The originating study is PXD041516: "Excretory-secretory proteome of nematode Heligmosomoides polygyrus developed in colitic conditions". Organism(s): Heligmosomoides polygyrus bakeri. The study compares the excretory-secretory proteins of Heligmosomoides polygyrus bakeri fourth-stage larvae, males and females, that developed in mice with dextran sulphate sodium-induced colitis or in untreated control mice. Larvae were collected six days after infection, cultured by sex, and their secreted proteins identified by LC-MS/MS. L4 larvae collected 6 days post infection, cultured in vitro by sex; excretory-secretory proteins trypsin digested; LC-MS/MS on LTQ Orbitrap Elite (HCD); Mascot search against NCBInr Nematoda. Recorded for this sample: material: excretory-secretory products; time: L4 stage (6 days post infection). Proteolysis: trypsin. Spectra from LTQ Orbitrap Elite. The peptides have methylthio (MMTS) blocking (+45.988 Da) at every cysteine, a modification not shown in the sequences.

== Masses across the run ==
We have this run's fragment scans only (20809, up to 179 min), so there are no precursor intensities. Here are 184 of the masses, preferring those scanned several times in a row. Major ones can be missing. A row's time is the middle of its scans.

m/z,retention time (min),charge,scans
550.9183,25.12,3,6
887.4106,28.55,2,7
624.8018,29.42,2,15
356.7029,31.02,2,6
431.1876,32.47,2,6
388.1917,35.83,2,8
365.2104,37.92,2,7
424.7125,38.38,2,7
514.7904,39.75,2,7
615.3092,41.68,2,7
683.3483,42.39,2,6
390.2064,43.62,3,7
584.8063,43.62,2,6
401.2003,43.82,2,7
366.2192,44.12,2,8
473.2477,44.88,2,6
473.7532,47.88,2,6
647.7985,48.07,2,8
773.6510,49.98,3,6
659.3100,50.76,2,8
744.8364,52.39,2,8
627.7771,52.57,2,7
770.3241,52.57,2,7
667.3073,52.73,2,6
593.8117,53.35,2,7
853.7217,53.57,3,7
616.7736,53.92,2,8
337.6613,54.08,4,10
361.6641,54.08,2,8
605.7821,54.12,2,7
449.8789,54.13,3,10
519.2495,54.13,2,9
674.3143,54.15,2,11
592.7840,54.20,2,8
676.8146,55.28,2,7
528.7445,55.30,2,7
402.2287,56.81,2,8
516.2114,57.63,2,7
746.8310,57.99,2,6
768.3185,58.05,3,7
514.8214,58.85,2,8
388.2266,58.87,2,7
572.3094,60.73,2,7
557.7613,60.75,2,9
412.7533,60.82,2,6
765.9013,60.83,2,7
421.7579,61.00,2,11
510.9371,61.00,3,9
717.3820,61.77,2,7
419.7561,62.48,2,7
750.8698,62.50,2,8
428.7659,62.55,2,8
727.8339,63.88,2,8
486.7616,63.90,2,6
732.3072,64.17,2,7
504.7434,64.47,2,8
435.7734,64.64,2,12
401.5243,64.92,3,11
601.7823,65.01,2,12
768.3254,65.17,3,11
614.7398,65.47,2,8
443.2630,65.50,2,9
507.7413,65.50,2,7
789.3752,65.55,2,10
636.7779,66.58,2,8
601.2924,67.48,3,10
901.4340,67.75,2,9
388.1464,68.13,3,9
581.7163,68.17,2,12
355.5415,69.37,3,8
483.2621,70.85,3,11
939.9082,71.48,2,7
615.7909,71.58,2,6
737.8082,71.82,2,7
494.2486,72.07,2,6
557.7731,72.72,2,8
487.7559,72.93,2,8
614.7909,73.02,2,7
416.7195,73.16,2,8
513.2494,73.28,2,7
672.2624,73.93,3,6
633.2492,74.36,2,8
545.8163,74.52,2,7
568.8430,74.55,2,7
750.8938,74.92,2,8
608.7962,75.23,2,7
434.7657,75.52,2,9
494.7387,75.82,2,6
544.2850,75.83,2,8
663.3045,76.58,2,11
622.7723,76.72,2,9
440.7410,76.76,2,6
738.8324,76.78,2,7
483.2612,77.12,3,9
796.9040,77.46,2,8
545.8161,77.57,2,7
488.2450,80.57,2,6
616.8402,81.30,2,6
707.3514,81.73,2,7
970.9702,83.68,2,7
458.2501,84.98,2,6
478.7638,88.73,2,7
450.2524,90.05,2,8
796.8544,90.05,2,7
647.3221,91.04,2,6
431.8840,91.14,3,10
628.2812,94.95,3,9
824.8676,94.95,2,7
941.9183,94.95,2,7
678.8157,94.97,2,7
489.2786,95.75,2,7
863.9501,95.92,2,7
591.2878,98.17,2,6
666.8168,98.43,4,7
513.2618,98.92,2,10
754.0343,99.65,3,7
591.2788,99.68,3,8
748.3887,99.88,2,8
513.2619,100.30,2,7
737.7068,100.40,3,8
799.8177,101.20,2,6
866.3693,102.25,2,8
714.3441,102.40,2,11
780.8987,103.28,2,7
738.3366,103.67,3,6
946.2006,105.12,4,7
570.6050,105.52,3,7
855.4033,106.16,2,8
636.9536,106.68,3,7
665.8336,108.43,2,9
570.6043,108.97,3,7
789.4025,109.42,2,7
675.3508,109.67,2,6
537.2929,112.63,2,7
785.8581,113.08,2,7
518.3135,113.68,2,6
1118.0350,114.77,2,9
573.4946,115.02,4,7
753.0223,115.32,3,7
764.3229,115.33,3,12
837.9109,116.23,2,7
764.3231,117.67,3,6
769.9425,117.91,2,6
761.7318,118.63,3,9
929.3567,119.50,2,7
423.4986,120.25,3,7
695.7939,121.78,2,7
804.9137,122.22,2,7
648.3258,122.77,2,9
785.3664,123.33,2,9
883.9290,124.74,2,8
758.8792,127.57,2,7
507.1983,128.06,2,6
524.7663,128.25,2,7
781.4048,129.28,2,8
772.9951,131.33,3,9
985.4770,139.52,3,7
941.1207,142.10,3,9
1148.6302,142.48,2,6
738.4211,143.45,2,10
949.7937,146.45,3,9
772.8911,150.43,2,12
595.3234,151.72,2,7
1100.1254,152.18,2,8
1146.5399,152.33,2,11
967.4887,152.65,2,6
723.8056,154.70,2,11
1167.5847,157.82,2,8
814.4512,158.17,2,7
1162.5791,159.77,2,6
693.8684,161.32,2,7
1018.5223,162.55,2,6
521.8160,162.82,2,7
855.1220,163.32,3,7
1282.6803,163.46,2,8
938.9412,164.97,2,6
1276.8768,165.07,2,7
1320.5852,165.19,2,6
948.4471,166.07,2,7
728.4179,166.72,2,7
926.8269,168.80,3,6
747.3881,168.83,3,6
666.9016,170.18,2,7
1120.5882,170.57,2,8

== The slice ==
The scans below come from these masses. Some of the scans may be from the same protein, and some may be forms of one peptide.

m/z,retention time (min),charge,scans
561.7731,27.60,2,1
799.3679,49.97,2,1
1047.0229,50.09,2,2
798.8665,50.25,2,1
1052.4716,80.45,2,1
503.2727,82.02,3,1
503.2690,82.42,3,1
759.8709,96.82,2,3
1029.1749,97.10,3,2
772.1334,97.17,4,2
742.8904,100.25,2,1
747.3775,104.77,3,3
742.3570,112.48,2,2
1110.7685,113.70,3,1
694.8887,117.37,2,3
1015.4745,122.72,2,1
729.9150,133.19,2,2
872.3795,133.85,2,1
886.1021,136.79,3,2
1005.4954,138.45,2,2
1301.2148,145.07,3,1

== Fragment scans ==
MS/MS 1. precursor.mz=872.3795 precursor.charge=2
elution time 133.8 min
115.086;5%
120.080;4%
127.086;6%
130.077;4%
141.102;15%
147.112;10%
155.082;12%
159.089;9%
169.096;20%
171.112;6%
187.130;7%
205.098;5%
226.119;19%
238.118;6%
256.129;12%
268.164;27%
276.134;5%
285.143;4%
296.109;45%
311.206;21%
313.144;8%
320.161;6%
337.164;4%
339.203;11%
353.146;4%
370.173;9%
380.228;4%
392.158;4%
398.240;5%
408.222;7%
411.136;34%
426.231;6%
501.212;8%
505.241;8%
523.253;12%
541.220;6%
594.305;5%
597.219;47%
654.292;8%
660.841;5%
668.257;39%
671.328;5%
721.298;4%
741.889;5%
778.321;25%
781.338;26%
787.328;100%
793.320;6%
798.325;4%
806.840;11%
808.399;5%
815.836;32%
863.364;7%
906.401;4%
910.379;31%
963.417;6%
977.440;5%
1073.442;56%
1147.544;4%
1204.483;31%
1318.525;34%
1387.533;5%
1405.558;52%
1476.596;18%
What each peak is: y13²⁺ 787.328, y8 1073.442, y11 1405.558, y4 597.219, y2 296.109, y5 668.257, y3 411.136, y10 1318.525, y14²⁺ 815.836, y7 910.379, y9 1204.483, b3 268.164, y6 781.338, y13-H2O²⁺ 778.321, a4 311.206, internal PA 169.096, internal GPA 226.119, y12 1476.596, internal PA-CO 141.102, internal PAS 256.129, b6-NH3 523.253, internal GP 155.082, y14-H2O²⁺ 806.840, b4 339.203, y1 147.112, imm W 159.089, internal PASN 370.173, b7-NH3 654.292, internal PASNM 501.212, b5-H2O 408.222, b5 426.231, internal PAS-H2O 238.118, b9 963.417, b2 171.112, internal GP-CO 127.086, a5 398.240, b11 1147.544
Call: LGPASNMYELAWDCK
Estimated probability: 0.99
Alternatives: none close

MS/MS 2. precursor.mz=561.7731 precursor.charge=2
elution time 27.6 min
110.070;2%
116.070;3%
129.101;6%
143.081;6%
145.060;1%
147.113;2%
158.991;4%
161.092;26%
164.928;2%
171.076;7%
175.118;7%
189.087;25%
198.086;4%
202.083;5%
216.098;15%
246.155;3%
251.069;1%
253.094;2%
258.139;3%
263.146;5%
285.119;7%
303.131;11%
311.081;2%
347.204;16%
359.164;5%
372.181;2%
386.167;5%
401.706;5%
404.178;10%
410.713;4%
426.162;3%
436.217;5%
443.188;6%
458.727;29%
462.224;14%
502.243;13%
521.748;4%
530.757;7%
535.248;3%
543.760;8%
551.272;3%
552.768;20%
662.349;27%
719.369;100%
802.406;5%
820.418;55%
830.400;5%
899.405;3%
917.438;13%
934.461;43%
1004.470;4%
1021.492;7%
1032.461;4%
What each peak is: y7 719.369, y8 820.418, y9 934.461, y9-H2O²⁺ 458.727, y6 662.349, a2 161.092, b2 189.087, precursor-H2O²⁺ 552.768, y3 347.204, internal NT 216.098, y9-NH3 917.438, y10-H2O²⁺ 502.243, b3 303.131, b4 404.178, y10 1021.492, b3-H2O 285.119, b2-H2O 171.076, y1 175.118, b5-H2O 443.188, y8-H2O 802.406, b4-H2O 386.167, internal SN 202.083, y8-H2O²⁺ 401.706, y10-NH3 1004.470, y8²⁺ 410.713, internal NT-H2O 198.086, y2 246.155
Call: TSNTGVTDTAR
Estimated probability: 0.99
Alternatives: none close

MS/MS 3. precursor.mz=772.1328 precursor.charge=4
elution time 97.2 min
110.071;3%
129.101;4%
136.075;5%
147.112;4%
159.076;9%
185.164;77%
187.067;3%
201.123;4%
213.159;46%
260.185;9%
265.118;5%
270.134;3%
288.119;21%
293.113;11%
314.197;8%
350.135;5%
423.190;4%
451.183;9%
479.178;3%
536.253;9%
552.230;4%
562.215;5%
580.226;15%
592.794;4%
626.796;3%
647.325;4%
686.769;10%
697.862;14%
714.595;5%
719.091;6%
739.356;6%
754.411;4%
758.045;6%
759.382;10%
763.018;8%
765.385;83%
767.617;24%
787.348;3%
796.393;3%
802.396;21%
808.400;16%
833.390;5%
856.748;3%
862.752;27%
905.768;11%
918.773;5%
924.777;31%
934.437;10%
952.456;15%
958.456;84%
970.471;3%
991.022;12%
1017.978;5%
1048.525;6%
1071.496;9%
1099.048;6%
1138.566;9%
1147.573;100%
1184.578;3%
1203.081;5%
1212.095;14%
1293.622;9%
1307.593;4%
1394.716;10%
What each peak is: y20²⁺ 1147.573, y25³⁺ 958.456, y20³⁺ 765.385, a2 185.164, b2 213.159, y24³⁺ 924.777, y22³⁺ 862.752, internal TGE 288.119, y21³⁺ 808.400, y12²⁺ 697.862, y21²⁺ 1212.095, y23³⁺ 905.768, internal EY 293.113, y8 934.437, y12 1394.716, y9 1071.496, internal TGEY 451.183, y20-H2O²⁺ 1138.566, y22²⁺ 1293.622, y9²⁺ 536.253, internal TG 159.076, y25⁴⁺ 719.091, y19²⁺ 1099.048, y18²⁺ 1048.525, internal GEY 350.135, y7 833.390, y21-H2O²⁺ 1203.081, imm Y 136.075, internal EY-CO 265.118, y1 147.112, y1-H2O 129.101, internal VT 201.123, y10²⁺ 592.794, y13²⁺ 754.411, y5 647.325, b23³⁺ 856.748, y10 1184.578, internal GEYE 479.178, imm H 110.071
Call: IVTGEYEPTDEESKLPIIHTADEEELK
Estimated probability: 0.99
Alternatives: none close

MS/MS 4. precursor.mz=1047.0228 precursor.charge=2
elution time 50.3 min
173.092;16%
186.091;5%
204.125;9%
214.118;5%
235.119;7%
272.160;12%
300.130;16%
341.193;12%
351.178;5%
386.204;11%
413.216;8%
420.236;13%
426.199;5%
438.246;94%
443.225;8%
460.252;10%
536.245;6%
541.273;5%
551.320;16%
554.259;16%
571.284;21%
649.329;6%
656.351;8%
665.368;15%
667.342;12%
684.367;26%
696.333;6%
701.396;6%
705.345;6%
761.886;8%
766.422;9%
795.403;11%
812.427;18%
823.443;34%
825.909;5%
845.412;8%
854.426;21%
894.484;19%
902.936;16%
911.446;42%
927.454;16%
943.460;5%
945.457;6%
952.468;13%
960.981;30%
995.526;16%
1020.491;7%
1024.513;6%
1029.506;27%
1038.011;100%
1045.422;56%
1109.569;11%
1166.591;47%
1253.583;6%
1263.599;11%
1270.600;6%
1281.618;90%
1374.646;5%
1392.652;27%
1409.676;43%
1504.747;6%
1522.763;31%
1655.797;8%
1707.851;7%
What each peak is: precursor-H2O²⁺ 1038.011, y4 438.246, y13 1281.618, y12 1166.591, y14 1409.676, y18²⁺ 911.446, y8 823.443, y15 1522.763, y19²⁺ 960.981, y14-NH3 1392.652, b7 684.367, y17²⁺ 854.426, b6 571.284, y9 894.484, b8 812.427, y10 995.526, b6-NH3 554.259, y18-NH3²⁺ 902.936, b2 173.092, b9 927.454, internal NGQ 300.130, y6 665.368, y4-H2O 420.236, y19-NH3²⁺ 952.468, b3 272.160, b7-NH3 667.342, y3 341.193, y13-H2O 1263.599, y11 1109.569, b4 386.204, b8-NH3 795.403, y7 766.422, y17-H2O²⁺ 845.412, b5 443.225, y15²⁺ 761.886, internal NGQL 413.216, b17 1655.797, y17 1707.851, internal PH 235.119, y14²⁺ 705.345, b13-NH3 1253.583, b13 1270.600, y14-H2O²⁺ 696.333, y15-H2O 1504.747, b19²⁺ 945.457, b5-NH3 426.199, y16²⁺ 825.909, internal VN 214.118
Call: TAVNGQLQN[Deamidated]GNTAGTNLPHGK
Estimated probability: 0.99
Alternatives: none close

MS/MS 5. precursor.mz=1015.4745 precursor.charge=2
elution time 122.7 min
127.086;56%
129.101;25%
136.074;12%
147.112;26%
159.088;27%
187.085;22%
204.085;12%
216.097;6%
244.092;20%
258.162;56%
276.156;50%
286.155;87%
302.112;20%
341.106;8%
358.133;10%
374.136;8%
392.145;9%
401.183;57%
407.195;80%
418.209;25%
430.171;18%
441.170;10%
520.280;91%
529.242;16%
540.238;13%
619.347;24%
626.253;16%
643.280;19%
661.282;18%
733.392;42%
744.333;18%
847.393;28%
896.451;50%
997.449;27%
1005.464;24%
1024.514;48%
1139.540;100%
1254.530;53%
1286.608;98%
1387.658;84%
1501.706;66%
What each peak is: y9 1139.540, y10 1286.608, y4 520.280, b2 286.155, y11 1387.658, y3 407.195, y12 1501.706, b3 401.183, a2 258.162, y2 276.156, y7 896.451, y8 1024.514, y6 733.392, y1 147.112, y1-H2O 129.101, y5 619.347, internal WD 302.112, internal DQ 244.092, b5 643.280, internal WDQ 430.171, b6 744.333, b5-NH3 626.253, b4 529.242, imm Y 136.074, internal DQN 358.133, internal NT 216.097
Call: VWDQNTFDQYNVLMEK
Estimated probability: 0.99
Alternatives: none close

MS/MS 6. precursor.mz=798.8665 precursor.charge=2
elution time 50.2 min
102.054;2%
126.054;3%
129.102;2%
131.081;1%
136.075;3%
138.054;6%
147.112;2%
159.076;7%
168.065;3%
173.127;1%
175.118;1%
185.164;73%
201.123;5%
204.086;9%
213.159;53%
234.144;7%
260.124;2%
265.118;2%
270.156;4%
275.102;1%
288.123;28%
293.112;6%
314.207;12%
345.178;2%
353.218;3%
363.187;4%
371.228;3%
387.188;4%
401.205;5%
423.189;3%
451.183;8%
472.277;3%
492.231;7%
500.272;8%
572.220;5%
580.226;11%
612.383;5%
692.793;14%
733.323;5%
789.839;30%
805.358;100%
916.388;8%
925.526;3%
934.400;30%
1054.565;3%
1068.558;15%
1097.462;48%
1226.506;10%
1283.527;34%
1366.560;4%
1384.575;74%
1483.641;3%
What each peak is: y7 805.358, y12 1384.575, a2 185.164, b2 213.159, y9 1097.462, y11 1283.527, y8 934.400, y12²⁺ 692.793, b3 314.207, y10 1226.506, internal TGEY 451.183, b5 500.272, y8-H2O 916.388, internal TG 159.076, y4 492.231, y2 234.144, internal EY 293.112, y13-H2O²⁺ 733.323, internal VT 201.123, internal PTDEE 572.220, internal VTGE 387.188, y12-H2O 1366.560, y3 363.187, b4 371.228, a5 472.277, y13 1483.641, b4-H2O 353.218, imm Y 136.075, y1 147.112, y1-H2O 129.102, y3-H2O 345.178, imm E 102.054, internal EY-CO 265.118, internal VT-CO 173.127, internal EY-H2O 275.102, internal TG-CO 131.081
Call: IVTGEYEPTDEESK
Estimated probability: 0.99
Alternatives: none close

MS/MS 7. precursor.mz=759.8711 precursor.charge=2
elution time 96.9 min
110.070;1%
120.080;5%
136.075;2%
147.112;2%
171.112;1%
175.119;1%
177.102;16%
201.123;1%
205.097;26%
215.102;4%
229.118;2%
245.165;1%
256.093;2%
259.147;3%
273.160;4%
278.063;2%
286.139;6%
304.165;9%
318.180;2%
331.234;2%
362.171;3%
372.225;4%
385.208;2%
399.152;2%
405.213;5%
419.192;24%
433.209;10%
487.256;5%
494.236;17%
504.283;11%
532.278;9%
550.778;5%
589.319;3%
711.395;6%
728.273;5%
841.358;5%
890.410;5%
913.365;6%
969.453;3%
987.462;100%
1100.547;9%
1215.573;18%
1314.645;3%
What each peak is: y9 987.462, b2 205.097, b4 419.192, y11 1215.573, y9²⁺ 494.236, a2 177.102, a5 504.283, b3 304.165, y10 1100.547, b5 532.278, imm F 120.080, y8 890.410, y10²⁺ 550.778, internal VD 215.102, y5 589.319, internal FVD 362.171, y9-H2O 969.453, y12 1314.645, y1 147.112, internal PEGD 399.152, y3 331.234, internal DL 229.118, internal DL-CO 201.123
Call: GFVDLPEGDEEALK
Estimated probability: 0.99
Alternatives: none close

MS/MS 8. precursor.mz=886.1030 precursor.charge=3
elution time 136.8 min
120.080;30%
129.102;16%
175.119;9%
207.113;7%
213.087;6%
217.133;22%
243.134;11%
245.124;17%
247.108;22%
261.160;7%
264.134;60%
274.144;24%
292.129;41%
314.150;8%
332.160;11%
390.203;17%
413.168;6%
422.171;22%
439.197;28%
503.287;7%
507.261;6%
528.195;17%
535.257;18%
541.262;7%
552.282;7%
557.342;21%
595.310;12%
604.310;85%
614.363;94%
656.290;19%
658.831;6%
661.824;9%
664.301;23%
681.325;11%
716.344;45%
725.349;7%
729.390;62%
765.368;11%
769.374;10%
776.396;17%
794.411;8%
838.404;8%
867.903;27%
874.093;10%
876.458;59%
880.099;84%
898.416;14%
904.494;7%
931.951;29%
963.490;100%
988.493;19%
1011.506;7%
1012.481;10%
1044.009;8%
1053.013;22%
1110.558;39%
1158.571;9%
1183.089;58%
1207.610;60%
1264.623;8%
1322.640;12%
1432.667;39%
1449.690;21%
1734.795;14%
What each peak is: y9 963.490, y6 614.363, y11²⁺ 604.310, precursor-H2O³⁺ 880.099, y7 729.390, a2 264.134, y11 1207.610, y8 876.458, y21²⁺ 1183.089, b12-H2O²⁺ 716.344, b2 292.129, y10 1110.558, b12-NH3 1432.667, imm F 120.080, y17²⁺ 931.951, b3 439.197, y16²⁺ 867.903, b5-NH3 664.301, y19²⁺ 1053.013, b3-NH3 422.171, b12 1449.690, y5 557.342, y18²⁺ 988.493, b4-NH3 535.257, b6-H2O 776.396, internal PDAED 528.195, internal FLE 390.203, y16 1734.795, y11-H2O²⁺ 595.310, y12 1322.640, internal LE 243.134, b13-NH3²⁺ 765.368, internal PFS 332.160, b5 681.325, y12²⁺ 661.824, y1 175.119, y22²⁺ 1264.623, y19-H2O²⁺ 1044.009, b14-H2O²⁺ 838.404, internal PFS-H2O 314.150, b6 794.411, b7-H2O 904.494, internal FL 261.160, internal FLEI 503.287, b12²⁺ 725.349, b4 552.282, b11-H2O²⁺ 658.831, internal PDAE 413.168, internal PD 213.087
Call: QYFLEIKPDAEDPFSFDGPSVVR
Estimated probability: 0.99
Alternatives: none close

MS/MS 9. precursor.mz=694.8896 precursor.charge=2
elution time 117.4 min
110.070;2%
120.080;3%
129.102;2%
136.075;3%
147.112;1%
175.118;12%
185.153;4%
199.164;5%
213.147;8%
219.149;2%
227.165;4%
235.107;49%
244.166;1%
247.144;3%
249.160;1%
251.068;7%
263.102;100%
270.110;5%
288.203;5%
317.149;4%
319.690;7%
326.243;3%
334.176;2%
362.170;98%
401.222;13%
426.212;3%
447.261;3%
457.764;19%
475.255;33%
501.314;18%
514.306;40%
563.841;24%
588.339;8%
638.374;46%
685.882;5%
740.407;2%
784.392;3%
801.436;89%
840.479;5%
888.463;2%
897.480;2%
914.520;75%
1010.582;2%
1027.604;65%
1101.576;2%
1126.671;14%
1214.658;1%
What each peak is: b2 263.102, b3 362.170, y6 801.436, y7 914.520, y8 1027.604, a2 235.107, y5 638.374, y8²⁺ 514.306, b4 475.255, y9²⁺ 563.841, y7²⁺ 457.764, y4 501.314, y9 1126.671, y6²⁺ 401.222, y1 175.118, b5 588.339, y5²⁺ 319.690, y2 288.203, precursor-H2O²⁺ 685.882, imm F 120.080, imm Y 136.075, internal VLL 326.243, internal FV 247.144, a4 447.261, b9 1101.576, a3 334.176, imm H 110.070, y8-NH3 1010.582, b7 888.463, internal FV-CO 219.149, b10 1214.658
Call: DFVLLYHNVLR
Estimated probability: 0.99
Alternatives: none close

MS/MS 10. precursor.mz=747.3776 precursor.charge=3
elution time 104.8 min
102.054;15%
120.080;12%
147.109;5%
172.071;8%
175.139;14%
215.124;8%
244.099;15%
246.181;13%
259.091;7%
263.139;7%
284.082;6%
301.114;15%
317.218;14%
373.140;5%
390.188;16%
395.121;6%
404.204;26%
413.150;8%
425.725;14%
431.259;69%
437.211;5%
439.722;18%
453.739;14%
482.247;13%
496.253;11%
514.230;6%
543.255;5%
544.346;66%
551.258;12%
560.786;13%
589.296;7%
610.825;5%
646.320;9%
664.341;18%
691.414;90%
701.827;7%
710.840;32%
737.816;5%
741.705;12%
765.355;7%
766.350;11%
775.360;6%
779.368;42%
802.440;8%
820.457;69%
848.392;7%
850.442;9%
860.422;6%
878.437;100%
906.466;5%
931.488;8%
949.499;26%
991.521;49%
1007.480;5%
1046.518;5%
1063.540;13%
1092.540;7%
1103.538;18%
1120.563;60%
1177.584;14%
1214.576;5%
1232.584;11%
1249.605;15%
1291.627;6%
What each peak is: b8 878.437, b10 1120.563, b9 991.521, y7²⁺ 439.722, b10-NH3 1103.538, y10 1249.605, y9²⁺ 560.786, precursor-NH3³⁺ 741.705, imm F 120.080, y10-NH3 1232.584, a8 850.442, y13²⁺ 802.440, b7 765.355, b8-H2O 860.422, y8 1007.480
Call: TAFTSEQLIELERQFGENK
Estimated probability: 0.90
Alternatives: none close

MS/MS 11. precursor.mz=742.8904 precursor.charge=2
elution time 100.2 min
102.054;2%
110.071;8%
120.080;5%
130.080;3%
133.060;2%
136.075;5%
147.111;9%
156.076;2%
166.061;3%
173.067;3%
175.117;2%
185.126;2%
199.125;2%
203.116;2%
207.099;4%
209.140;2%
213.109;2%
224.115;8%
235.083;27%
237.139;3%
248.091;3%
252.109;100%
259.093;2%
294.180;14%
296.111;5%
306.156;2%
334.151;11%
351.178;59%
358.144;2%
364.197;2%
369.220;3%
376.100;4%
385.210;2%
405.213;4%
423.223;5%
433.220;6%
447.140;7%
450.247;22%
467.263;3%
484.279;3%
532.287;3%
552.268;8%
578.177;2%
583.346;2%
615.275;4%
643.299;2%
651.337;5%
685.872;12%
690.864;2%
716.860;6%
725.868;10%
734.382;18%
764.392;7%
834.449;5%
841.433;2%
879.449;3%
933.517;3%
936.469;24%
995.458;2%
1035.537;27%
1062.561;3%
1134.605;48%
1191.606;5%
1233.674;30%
What each peak is: b2 252.109, b3 351.178, y10 1134.605, y11 1233.674, b2-NH3 235.083, y9 1035.537, y8 936.469, b4 450.247, precursor-NH3²⁺ 734.382, y2 294.180, y12²⁺ 685.872, b3-NH3 334.151, y1 147.111, a2 224.115, imm H 110.071, y4 552.268, b4-NH3 433.220, y3 423.223, b8 834.449, y5 651.337, imm F 120.080, b11 1191.606, y3-H2O 405.213, b9²⁺ 467.263, b5-NH3 532.287, b9 933.517, y7 879.449, b10 1062.561, internal VGDI 385.210, imm E 102.054, internal EE 259.093
Call: NHVVVGDIVEEFK
Estimated probability: 0.99
Alternatives: none close

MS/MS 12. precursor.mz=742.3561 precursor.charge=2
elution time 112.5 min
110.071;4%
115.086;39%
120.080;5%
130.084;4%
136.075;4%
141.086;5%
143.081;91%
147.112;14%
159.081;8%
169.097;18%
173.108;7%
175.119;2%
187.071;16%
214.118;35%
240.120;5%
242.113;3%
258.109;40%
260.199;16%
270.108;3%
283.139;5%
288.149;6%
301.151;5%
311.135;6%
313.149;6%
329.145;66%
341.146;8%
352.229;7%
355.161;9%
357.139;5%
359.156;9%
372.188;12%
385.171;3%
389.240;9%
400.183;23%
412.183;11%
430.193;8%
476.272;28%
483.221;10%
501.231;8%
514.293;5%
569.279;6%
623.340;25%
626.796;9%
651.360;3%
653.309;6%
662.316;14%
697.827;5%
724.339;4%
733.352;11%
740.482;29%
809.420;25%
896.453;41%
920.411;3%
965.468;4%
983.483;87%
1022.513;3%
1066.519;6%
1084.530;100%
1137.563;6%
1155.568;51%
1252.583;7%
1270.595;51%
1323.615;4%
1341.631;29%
What each peak is: y9 1084.530, b2 143.081, y8 983.483, b4 329.145, y11 1270.595, y10 1155.568, y7 896.453, internal AAD 258.109, a2 115.086, b3 214.118, y12 1341.631, y4 476.272, y5 623.340, y6 809.420, b5 400.183, internal AD 187.071, y2 260.199, y1 147.112, y12-H2O²⁺ 662.316, a5 372.188, precursor-H2O²⁺ 733.352, b6-H2O 483.221, y11-H2O²⁺ 626.796, internal ADAT 359.156, y3 389.240, b6 501.231, y11-H2O 1252.583, y10-H2O²⁺ 569.279, b4-H2O 311.135, y10-H2O 1137.563, y9-H2O 1066.519, a4 301.151, y13-H2O²⁺ 697.827, imm F 120.080, y12-H2O 1323.615, y8-H2O 965.468
Call: AAADATSSWFSELK
Estimated probability: 0.99
Alternatives: none close

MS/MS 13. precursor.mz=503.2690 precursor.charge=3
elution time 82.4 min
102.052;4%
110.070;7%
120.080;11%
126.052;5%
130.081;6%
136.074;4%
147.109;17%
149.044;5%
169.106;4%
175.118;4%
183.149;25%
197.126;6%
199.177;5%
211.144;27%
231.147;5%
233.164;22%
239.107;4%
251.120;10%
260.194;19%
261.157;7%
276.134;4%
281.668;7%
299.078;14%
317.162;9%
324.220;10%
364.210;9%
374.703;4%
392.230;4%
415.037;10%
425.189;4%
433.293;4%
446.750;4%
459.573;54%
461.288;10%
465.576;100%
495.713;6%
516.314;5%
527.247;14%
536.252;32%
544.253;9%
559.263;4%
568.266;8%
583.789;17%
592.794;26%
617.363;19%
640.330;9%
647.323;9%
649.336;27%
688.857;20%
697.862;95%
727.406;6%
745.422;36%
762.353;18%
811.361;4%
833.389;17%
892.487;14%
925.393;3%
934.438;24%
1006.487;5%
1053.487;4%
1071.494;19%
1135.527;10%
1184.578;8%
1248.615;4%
Relative to scan 3, the neutral mass is about 1577.72 Da lighter. Recurring here: scan 3's y5, y7, y8, y9, y9²⁺, y10, y10²⁺ and y12²⁺.
What each peak is: y12³⁺ 465.576, y12²⁺ 697.862, y9²⁺ 536.252, y11²⁺ 649.336, b2 211.144, y10²⁺ 592.794, a2 183.149, y8 934.438, y12-H2O²⁺ 688.857, y9 1071.494, y2 260.194, y6 762.353, y10-H2O²⁺ 583.789, y7 833.389, y9-H2O²⁺ 527.247, internal PIIH 461.288, y5 647.323, y11-H2O²⁺ 640.330, y10 1184.578, imm H 110.070, b11 1248.615, y9-H2O 1053.487
Call: LPIIHTADEEELK
Estimated probability: 0.90
Alternatives: none close

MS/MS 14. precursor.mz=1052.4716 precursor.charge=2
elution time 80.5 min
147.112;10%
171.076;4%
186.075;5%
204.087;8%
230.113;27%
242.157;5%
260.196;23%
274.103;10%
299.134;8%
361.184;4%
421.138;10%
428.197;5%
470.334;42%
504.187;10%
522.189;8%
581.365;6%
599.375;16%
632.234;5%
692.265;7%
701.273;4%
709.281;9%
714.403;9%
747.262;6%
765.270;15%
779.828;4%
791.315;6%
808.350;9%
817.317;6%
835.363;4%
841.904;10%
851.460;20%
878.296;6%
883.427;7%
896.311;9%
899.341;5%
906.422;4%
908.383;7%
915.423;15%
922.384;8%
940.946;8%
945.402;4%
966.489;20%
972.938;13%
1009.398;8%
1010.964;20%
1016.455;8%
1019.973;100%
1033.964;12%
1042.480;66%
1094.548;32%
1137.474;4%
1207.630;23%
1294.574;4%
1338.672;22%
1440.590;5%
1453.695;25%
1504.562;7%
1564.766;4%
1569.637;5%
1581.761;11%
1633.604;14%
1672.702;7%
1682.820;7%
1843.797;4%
What each peak is: precursor-CH4SO²⁺ 1019.973, y4 470.334, y9 1094.548, internal TQ 230.113, y12 1453.695, y2 260.196, y10 1207.630, y11 1338.672, y8 966.489, y7 851.460, y5 599.375, b7 765.270, y15²⁺ 915.423, b14 1633.604, y16²⁺ 972.938, y13 1581.761, b4 421.138, b3 274.103, y1 147.112, y14²⁺ 841.904, y6 714.403, b8 896.311, b9 1009.398, b5 522.189, b16²⁺ 922.384, y17²⁺ 1016.455, b13 1504.562, y14 1682.820, y15-CH4SO²⁺ 883.427, b14²⁺ 817.317, b8-H2O 878.296, b7-H2O 747.262, y5-H2O 581.365, b6-H2O 632.234, b9-CH4SO 945.402, b7-CH4SO 701.273, y15-H2O²⁺ 906.422
Call: ASDM[Oxidation]TQDMIQDHDEPILK with an M+1 precursor
Estimated probability: 0.99
Alternatives: none close

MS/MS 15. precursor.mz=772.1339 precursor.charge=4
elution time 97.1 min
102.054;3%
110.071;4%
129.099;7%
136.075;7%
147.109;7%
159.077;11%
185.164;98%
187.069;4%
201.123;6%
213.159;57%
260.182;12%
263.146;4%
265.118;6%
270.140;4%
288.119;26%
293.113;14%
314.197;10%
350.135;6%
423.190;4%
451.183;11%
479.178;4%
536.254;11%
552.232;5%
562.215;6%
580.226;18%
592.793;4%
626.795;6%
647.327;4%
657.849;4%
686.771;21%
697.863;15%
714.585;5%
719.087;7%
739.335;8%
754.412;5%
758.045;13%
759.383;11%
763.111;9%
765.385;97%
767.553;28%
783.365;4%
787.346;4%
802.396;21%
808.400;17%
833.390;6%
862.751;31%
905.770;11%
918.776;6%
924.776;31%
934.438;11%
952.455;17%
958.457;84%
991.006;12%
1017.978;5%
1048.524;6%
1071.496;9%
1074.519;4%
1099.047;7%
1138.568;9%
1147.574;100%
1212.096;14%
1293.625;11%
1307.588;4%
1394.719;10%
The same precursor as scan 3 and at about the same time. Recurring here: that scan's y20³⁺, y21²⁺, y21³⁺, y22²⁺, y22³⁺, y23³⁺, y24³⁺ and y25³⁺.
What each peak is: y20²⁺ 1147.574, a2 185.164, y20³⁺ 765.385, y25³⁺ 958.457, b2 213.159, y22³⁺ 862.751, y24³⁺ 924.776, internal TGE 288.119, y21³⁺ 808.400, y12²⁺ 697.863, internal EY 293.113, y21²⁺ 1212.096, y17²⁺ 991.006, y8 934.438, internal TGEY 451.183, y22²⁺ 1293.625, y9²⁺ 536.254, internal TG 159.077, y23³⁺ 905.770, y12 1394.719, y20-H2O²⁺ 1138.568, y9 1071.496, imm Y 136.075, y19²⁺ 1099.047, internal GEY 350.135, internal EY-CO 265.118, y7 833.390, y18²⁺ 1048.524, internal VT 201.123, y13²⁺ 754.412, internal GE 187.069, y5 647.327, y10²⁺ 592.793, internal GEYE 479.178, imm H 110.071, imm E 102.054
Call: IVTGEYEPTDEESKLPIIHTADEEELK
Estimated probability: 0.99
Alternatives: none close

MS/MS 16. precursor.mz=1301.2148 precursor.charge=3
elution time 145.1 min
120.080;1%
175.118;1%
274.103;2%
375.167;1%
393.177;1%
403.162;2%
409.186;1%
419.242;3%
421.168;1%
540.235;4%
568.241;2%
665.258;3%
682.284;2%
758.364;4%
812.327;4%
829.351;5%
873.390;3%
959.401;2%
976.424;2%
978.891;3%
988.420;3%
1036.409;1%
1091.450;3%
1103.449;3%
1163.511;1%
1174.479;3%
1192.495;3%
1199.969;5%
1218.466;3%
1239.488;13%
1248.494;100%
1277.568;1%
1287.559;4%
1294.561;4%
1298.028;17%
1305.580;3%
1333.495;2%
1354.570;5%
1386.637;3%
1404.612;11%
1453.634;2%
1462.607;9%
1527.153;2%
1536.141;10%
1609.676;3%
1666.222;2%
What each peak is: y21²⁺ 1248.494, y22²⁺ 1298.028, y21-H2O²⁺ 1239.488, y26²⁺ 1536.141, y25²⁺ 1462.607, b7 829.351, y20²⁺ 1199.969, y23²⁺ 1354.570, b11-H2O 1287.559, y6 758.364, b7-NH3 812.327, y16²⁺ 978.891, y27²⁺ 1609.676, b10 1192.495, b10-H2O 1174.479, b12-H2O 1386.637, y10 1218.466, b6-NH3 665.258, y8 988.420, b9 1091.450, y7 873.390, b11 1305.580, y3 419.242, y9 1103.449, b6 682.284, y11 1333.495, b5 568.241, b4-H2O 403.162, b3 274.103, y26-H2O²⁺ 1527.153, b8-NH3 959.401, b8 976.424, y17²⁺ 1036.409, b4 421.168, a4 393.177, y1 175.118, imm F 120.080, internal FFN 409.186
Call: ADSFFNFFDTIVPPTEDHKNEDDDDDDSHDLMR with an M+2 precursor
Estimated probability: 0.99
Alternatives: none close

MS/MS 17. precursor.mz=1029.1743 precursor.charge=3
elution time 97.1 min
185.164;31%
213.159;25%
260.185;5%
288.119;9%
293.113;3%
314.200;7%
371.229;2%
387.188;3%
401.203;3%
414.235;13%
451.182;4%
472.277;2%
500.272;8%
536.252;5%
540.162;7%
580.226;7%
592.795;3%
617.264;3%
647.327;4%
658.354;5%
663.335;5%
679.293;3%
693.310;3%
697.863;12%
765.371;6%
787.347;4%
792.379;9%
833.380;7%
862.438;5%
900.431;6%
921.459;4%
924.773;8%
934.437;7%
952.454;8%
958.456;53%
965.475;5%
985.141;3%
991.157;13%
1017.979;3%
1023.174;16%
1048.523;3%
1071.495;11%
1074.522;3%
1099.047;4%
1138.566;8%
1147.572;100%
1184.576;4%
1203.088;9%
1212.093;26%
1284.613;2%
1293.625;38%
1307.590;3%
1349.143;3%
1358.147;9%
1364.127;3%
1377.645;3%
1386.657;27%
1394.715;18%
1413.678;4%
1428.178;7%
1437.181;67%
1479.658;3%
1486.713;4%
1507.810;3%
The same neutral mass as scan 3, in a different charge state and at about the same time. The peaks in common include that scan's y12²⁺, y18²⁺, y19²⁺, y20²⁺, y21²⁺, y22²⁺, y24³⁺ and y25³⁺.
What each peak is: y20²⁺ 1147.572, y25²⁺ 1437.181, y25³⁺ 958.456, y22²⁺ 1293.625, a2 185.164, y24²⁺ 1386.657, y21²⁺ 1212.093, b2 213.159, y12 1394.715, precursor-H2O³⁺ 1023.174, y12²⁺ 697.863, y9 1071.495, internal TGE 288.119, y21-H2O²⁺ 1203.088, y23²⁺ 1358.147, b7 792.379, y24³⁺ 924.773, b5 500.272, y20-H2O²⁺ 1138.566, y25-H2O²⁺ 1428.178, y8 934.437, b6 663.335, y9²⁺ 536.252, internal TGEY 451.182, y26²⁺ 1486.713, y5 647.327, y10 1184.576, y19²⁺ 1099.047, y24-H2O²⁺ 1377.645, b24²⁺ 1349.143, y18²⁺ 1048.523, y10²⁺ 592.795, internal VTGE 387.188, internal EY 293.113, y13 1507.810, b23²⁺ 1284.613, b4 371.229, a5 472.277
Call: IVTGEYEPTDEESKLPIIHTADEEELK
Estimated probability: 0.99
Alternatives: none close

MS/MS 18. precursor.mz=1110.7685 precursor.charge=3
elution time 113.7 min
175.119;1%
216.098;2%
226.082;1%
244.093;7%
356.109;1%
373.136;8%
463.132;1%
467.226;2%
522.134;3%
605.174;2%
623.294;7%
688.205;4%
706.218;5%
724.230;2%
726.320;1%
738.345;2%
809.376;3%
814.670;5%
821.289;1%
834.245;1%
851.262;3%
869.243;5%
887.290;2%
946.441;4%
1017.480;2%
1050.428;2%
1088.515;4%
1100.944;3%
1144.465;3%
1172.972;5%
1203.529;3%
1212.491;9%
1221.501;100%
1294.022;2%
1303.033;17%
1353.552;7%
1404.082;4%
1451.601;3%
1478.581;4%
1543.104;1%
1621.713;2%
What each peak is: y23²⁺ 1221.501, y24²⁺ 1303.033, y23-H2O²⁺ 1212.491, b3 373.136, b2 244.093, y25²⁺ 1353.552, b6-H2O 706.218, y22²⁺ 1172.972, y26²⁺ 1404.082, y8 946.441, y27²⁺ 1478.581, y10 1088.515, y7 809.376, y20²⁺ 1100.944, y11 1203.529, b4 522.134, y21²⁺ 1144.465, y13 1451.601, a2 216.098, b6 724.230, y19²⁺ 1050.428, b7 887.290, y24-H2O²⁺ 1294.022, y6 738.345, y15 1621.713, y9 1017.480, y3 467.226, b5-H2O 605.174, y1 175.119, y28²⁺ 1543.104, b2-H2O 226.082, b3-NH3 356.109
Call: NEECTTYPGSTCNSQGLCVDAAHADGVYER with an M+2 precursor
Estimated probability: 0.99
Alternatives: none close

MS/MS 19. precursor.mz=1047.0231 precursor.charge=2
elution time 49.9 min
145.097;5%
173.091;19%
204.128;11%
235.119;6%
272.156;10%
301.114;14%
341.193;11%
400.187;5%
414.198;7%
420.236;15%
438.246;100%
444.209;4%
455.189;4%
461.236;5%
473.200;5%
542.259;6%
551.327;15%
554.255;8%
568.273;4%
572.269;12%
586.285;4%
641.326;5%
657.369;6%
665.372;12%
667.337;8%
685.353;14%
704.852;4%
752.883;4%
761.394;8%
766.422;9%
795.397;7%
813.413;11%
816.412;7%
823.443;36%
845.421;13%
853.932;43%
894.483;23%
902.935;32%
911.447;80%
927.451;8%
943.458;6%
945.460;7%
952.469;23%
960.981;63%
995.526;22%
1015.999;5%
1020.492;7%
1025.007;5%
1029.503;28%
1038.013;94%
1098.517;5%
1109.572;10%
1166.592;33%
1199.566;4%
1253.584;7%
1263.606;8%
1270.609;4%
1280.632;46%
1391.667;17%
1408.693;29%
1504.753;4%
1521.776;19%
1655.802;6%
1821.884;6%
The same precursor as scan 4 and at about the same time. A modification may sit on another residue here, which would move the fragments between the two sites. Shared peaks include that scan's y7, y8, y9, y10, y11, y12, y18²⁺ and y19²⁺.
What each peak is: y4 438.246, precursor-H2O²⁺ 1038.013, y18²⁺ 911.447, y19²⁺ 960.981, y13 1280.632, y17²⁺ 853.932, y8 823.443, y12 1166.592, y18-NH3²⁺ 902.935, y14 1408.693, y9 894.483, y19-NH3²⁺ 952.469, y10 995.526, b2 173.091, y15 1521.776, y14-NH3 1391.667, y4-H2O 420.236, y5 551.327, b7 685.353, internal N[Deamidated]GQ 301.114, y17-NH3²⁺ 845.421, y6 665.372, b6 572.269, y3 341.193, b8 813.413, y11 1109.572, y7 766.422, y15²⁺ 761.394, b7-H2O 667.337, y13-NH3 1263.606, b9 927.451, b6-H2O 554.255, internal N[Deamidated]GQL 414.198, b8-H2O 795.397, b19²⁺ 945.460, y16-H2O²⁺ 816.412, b13-NH3 1253.584, b17 1655.802, internal PH 235.119, y18 1821.884, b11 1098.517, a2 145.097, b13 1270.609, y14²⁺ 704.852, b5 444.209, y15-NH3 1504.753, y15-NH3²⁺ 752.883, b12 1199.566
Call: TAVN[Deamidated]GQLQNGNTAGTNLPHGK
Estimated probability: 0.99
Alternatives: none close

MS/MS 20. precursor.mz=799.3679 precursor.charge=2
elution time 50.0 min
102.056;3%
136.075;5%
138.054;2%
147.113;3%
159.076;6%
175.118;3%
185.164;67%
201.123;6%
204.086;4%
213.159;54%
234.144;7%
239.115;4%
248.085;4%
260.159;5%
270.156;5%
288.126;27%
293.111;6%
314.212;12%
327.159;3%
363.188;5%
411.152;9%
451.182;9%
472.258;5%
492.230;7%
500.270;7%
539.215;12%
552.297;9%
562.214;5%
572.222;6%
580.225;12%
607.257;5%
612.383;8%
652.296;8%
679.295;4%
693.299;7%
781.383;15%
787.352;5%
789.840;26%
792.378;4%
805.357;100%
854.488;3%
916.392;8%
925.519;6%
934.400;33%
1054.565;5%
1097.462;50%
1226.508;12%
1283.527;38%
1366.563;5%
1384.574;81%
What each peak is: y7 805.357, y12 1384.574, a2 185.164, b2 213.159, y9 1097.462, y11 1283.527, y8 934.400, y10 1226.508, internal TGEY 451.182, y8-H2O 916.392, b5 500.270, y4 492.230, y2 234.144, internal TG 159.076, internal VT 201.123, internal PTDEE 572.222, internal EY 293.111, y7-H2O 787.352, y5 607.257, y12-H2O 1366.563, imm Y 136.075, y3 363.188, b7 792.378, y1 147.113, imm E 102.056
Call: IVTGEYEPTDEESK with an M+1 precursor
Estimated probability: 0.99
Alternatives: none close

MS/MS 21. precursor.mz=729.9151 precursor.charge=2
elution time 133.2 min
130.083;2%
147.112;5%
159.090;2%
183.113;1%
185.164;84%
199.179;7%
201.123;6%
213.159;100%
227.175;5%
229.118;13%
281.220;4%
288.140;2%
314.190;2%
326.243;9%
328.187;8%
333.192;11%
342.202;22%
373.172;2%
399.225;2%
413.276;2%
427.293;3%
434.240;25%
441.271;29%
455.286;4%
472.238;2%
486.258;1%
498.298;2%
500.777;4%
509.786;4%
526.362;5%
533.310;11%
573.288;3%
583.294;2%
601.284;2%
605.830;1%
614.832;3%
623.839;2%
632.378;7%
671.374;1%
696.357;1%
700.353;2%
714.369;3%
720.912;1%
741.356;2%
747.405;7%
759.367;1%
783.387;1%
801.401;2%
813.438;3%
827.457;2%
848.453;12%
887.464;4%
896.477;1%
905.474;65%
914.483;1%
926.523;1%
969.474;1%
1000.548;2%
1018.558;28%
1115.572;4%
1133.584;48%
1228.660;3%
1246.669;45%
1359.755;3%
What each peak is: nothing assigned
Call: not identified

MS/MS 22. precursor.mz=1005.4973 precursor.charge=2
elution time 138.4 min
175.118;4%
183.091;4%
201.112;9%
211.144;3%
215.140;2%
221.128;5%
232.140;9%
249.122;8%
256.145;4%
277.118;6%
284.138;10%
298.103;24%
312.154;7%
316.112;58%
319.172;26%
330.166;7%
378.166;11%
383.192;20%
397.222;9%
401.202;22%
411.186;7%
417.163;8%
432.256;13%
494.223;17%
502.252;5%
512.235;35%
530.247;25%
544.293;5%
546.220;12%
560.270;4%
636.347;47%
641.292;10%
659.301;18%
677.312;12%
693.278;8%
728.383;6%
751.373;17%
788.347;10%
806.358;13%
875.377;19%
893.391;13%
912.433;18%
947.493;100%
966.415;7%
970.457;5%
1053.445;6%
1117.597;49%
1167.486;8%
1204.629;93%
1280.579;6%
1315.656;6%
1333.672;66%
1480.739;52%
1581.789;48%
What each peak is: y9 947.493, y12 1204.629, y13 1333.672, b3 316.112, y14 1480.739, y11 1117.597, y15 1581.789, y6 636.347, b5-H2O 512.235, y3 319.172, b5 530.247, b3-H2O 298.103, internal ADIT 401.202, b8-H2O 875.377, b6-H2O 659.301, y7 751.373, b7 806.358, y4 432.256, b8 893.391, b6 677.312, internal TFE 378.166, b7-H2O 788.347, y2 232.140, internal TF 249.122, internal DIT 330.166, internal PVD 312.154, b4-H2O 411.186, internal FE 277.118, y13-H2O 1315.656, a5 502.252, internal TF-CO 221.128, y1 175.118, internal IT 215.140
Call: EADITFESLGPVDGFISGR
Estimated probability: 0.99
Alternatives: none close

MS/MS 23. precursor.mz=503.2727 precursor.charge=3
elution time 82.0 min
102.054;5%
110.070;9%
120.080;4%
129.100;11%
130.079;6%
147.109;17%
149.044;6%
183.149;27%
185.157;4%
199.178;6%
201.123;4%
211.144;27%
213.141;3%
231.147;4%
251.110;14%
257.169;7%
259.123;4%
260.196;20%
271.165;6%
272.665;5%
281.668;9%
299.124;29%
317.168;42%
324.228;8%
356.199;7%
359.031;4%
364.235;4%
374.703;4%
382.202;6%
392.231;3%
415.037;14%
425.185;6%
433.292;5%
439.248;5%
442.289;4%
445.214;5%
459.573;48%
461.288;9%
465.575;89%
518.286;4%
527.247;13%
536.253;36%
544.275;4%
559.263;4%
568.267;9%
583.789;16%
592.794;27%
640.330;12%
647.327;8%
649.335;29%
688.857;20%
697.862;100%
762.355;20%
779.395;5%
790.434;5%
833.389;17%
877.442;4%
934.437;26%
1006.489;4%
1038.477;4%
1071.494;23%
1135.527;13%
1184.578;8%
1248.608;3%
Same precursor as scan 13 and at about the same time. The peaks in common include that scan's y8, y9, y9²⁺, y10, y10²⁺, y11²⁺, y12²⁺ and y12³⁺.
What each peak is: y12²⁺ 697.862, y12³⁺ 465.575, y9²⁺ 536.253, y11²⁺ 649.335, a2 183.149, b2 211.144, y10²⁺ 592.794, y8 934.437, y9 1071.494, y6 762.355, y2 260.196, y12-H2O²⁺ 688.857, y7 833.389, y10-H2O²⁺ 583.789, y9-H2O²⁺ 527.247, y11-H2O²⁺ 640.330, imm H 110.070, internal PIIH 461.288, b3 324.228, y5 647.327, y10 1184.578, imm E 102.054, internal IIH 364.235, y4 518.286, b11 1248.608
Call: LPIIHTADEEELK
Estimated probability: 0.99
Alternatives: none close

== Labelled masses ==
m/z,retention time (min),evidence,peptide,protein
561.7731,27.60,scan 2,TSNTGVTDTAR,SCP domain-containing protein (A0A8L8JQ17)
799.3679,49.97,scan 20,IVTGEYEPTDEESK with an M+1 precursor,Nucleosome assembly protein 1-like 1 (A0A183FIH4)
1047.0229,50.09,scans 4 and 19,TAVNGQLQN[Deamidated]GNTAGTNLPHGK,SCP domain-containing protein (A0A8L8JQ17)
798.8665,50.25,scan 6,IVTGEYEPTDEESK,Nucleosome assembly protein 1-like 1 (A0A183FIH4)
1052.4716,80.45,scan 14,ASDM[Oxidation]TQDMIQDHDEPILK with an M+1 precursor,Nucleosome assembly protein 1-like 1 (A0A183FIH4)
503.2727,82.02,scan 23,LPIIHTADEEELK,Nucleosome assembly protein 1-like 1 (A0A183FIH4)
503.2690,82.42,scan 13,LPIIHTADEEELK,Nucleosome assembly protein 1-like 1 (A0A183FIH4)
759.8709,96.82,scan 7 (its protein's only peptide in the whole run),GFVDLPEGDEEALK,Cathepsin L-like (A0A183GH66) (rests on one peptide)
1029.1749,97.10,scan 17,IVTGEYEPTDEESKLPIIHTADEEELK,Nucleosome assembly protein 1-like 1 (A0A183FIH4)
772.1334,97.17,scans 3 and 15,IVTGEYEPTDEESKLPIIHTADEEELK,Nucleosome assembly protein 1-like 1 (A0A183FIH4)
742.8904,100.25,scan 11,NHVVVGDIVEEFK,FAS1 domain-containing protein (A0A183F3F4)
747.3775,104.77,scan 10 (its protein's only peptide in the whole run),TAFTSEQLIELERQFGENK,Homeobox domain-containing protein (A0A183FPU7) (rests on one peptide)
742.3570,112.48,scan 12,AAADATSSWFSELK,SCP domain-containing protein (A0A183GL21)
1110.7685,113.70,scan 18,NEECTTYPGSTCNSQGLCVDAAHADGVYER with an M+2 precursor,SCP domain-containing protein (A0A183GL21)
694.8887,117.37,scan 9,DFVLLYHNVLR,SCP domain-containing protein (A0A183GL21)
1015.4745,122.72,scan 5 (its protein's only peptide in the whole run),VWDQNTFDQYNVLMEK,Peptidylglycine monooxygenase (A0A3P7YI24) (rests on one peptide)
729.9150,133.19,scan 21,unknown,-
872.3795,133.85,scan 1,LGPASNMYELAWDCK,SCP domain-containing protein (A0A183GL21)
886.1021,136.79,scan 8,QYFLEIKPDAEDPFSFDGPSVVR,Nucleosome assembly protein 1-like 1 (A0A183FIH4)
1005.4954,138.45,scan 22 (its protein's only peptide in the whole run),EADITFESLGPVDGFISGR,EH domain-containing protein 1-like (A0A3P8CZD7) (rests on one peptide)
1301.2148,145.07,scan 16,ADSFFNFFDTIVPPTEDHKNEDDDDDDSHDLMR with an M+2 precursor,Nucleosome assembly protein 1-like 1 (A0A183FIH4)

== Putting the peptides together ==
- Scans 1, 9, 12 and 18: 4 peptides of SCP domain-containing protein (HPBE_LOCUS23390, A0A183GL21). These scans cover residues 37-47, 64-78, 197-226 and 350-363 of its 471 residues.
- Scans 2, 4 and 19: 2 peptides of SCP domain-containing protein (A0A8L8JQ17). These scans cover residues 22-32 and 45-65 of its 457 residues.
- Scans 3, 6, 8, 13, 14, 15, 16, 17, 20 and 23: 6 peptides of Nucleosome assembly protein 1-like 1 (HPBE_LOCUS6698, A0A183FIH4). These scans cover residues 78-104, 129-146, 182-204 and 243-275 of its 325 residues.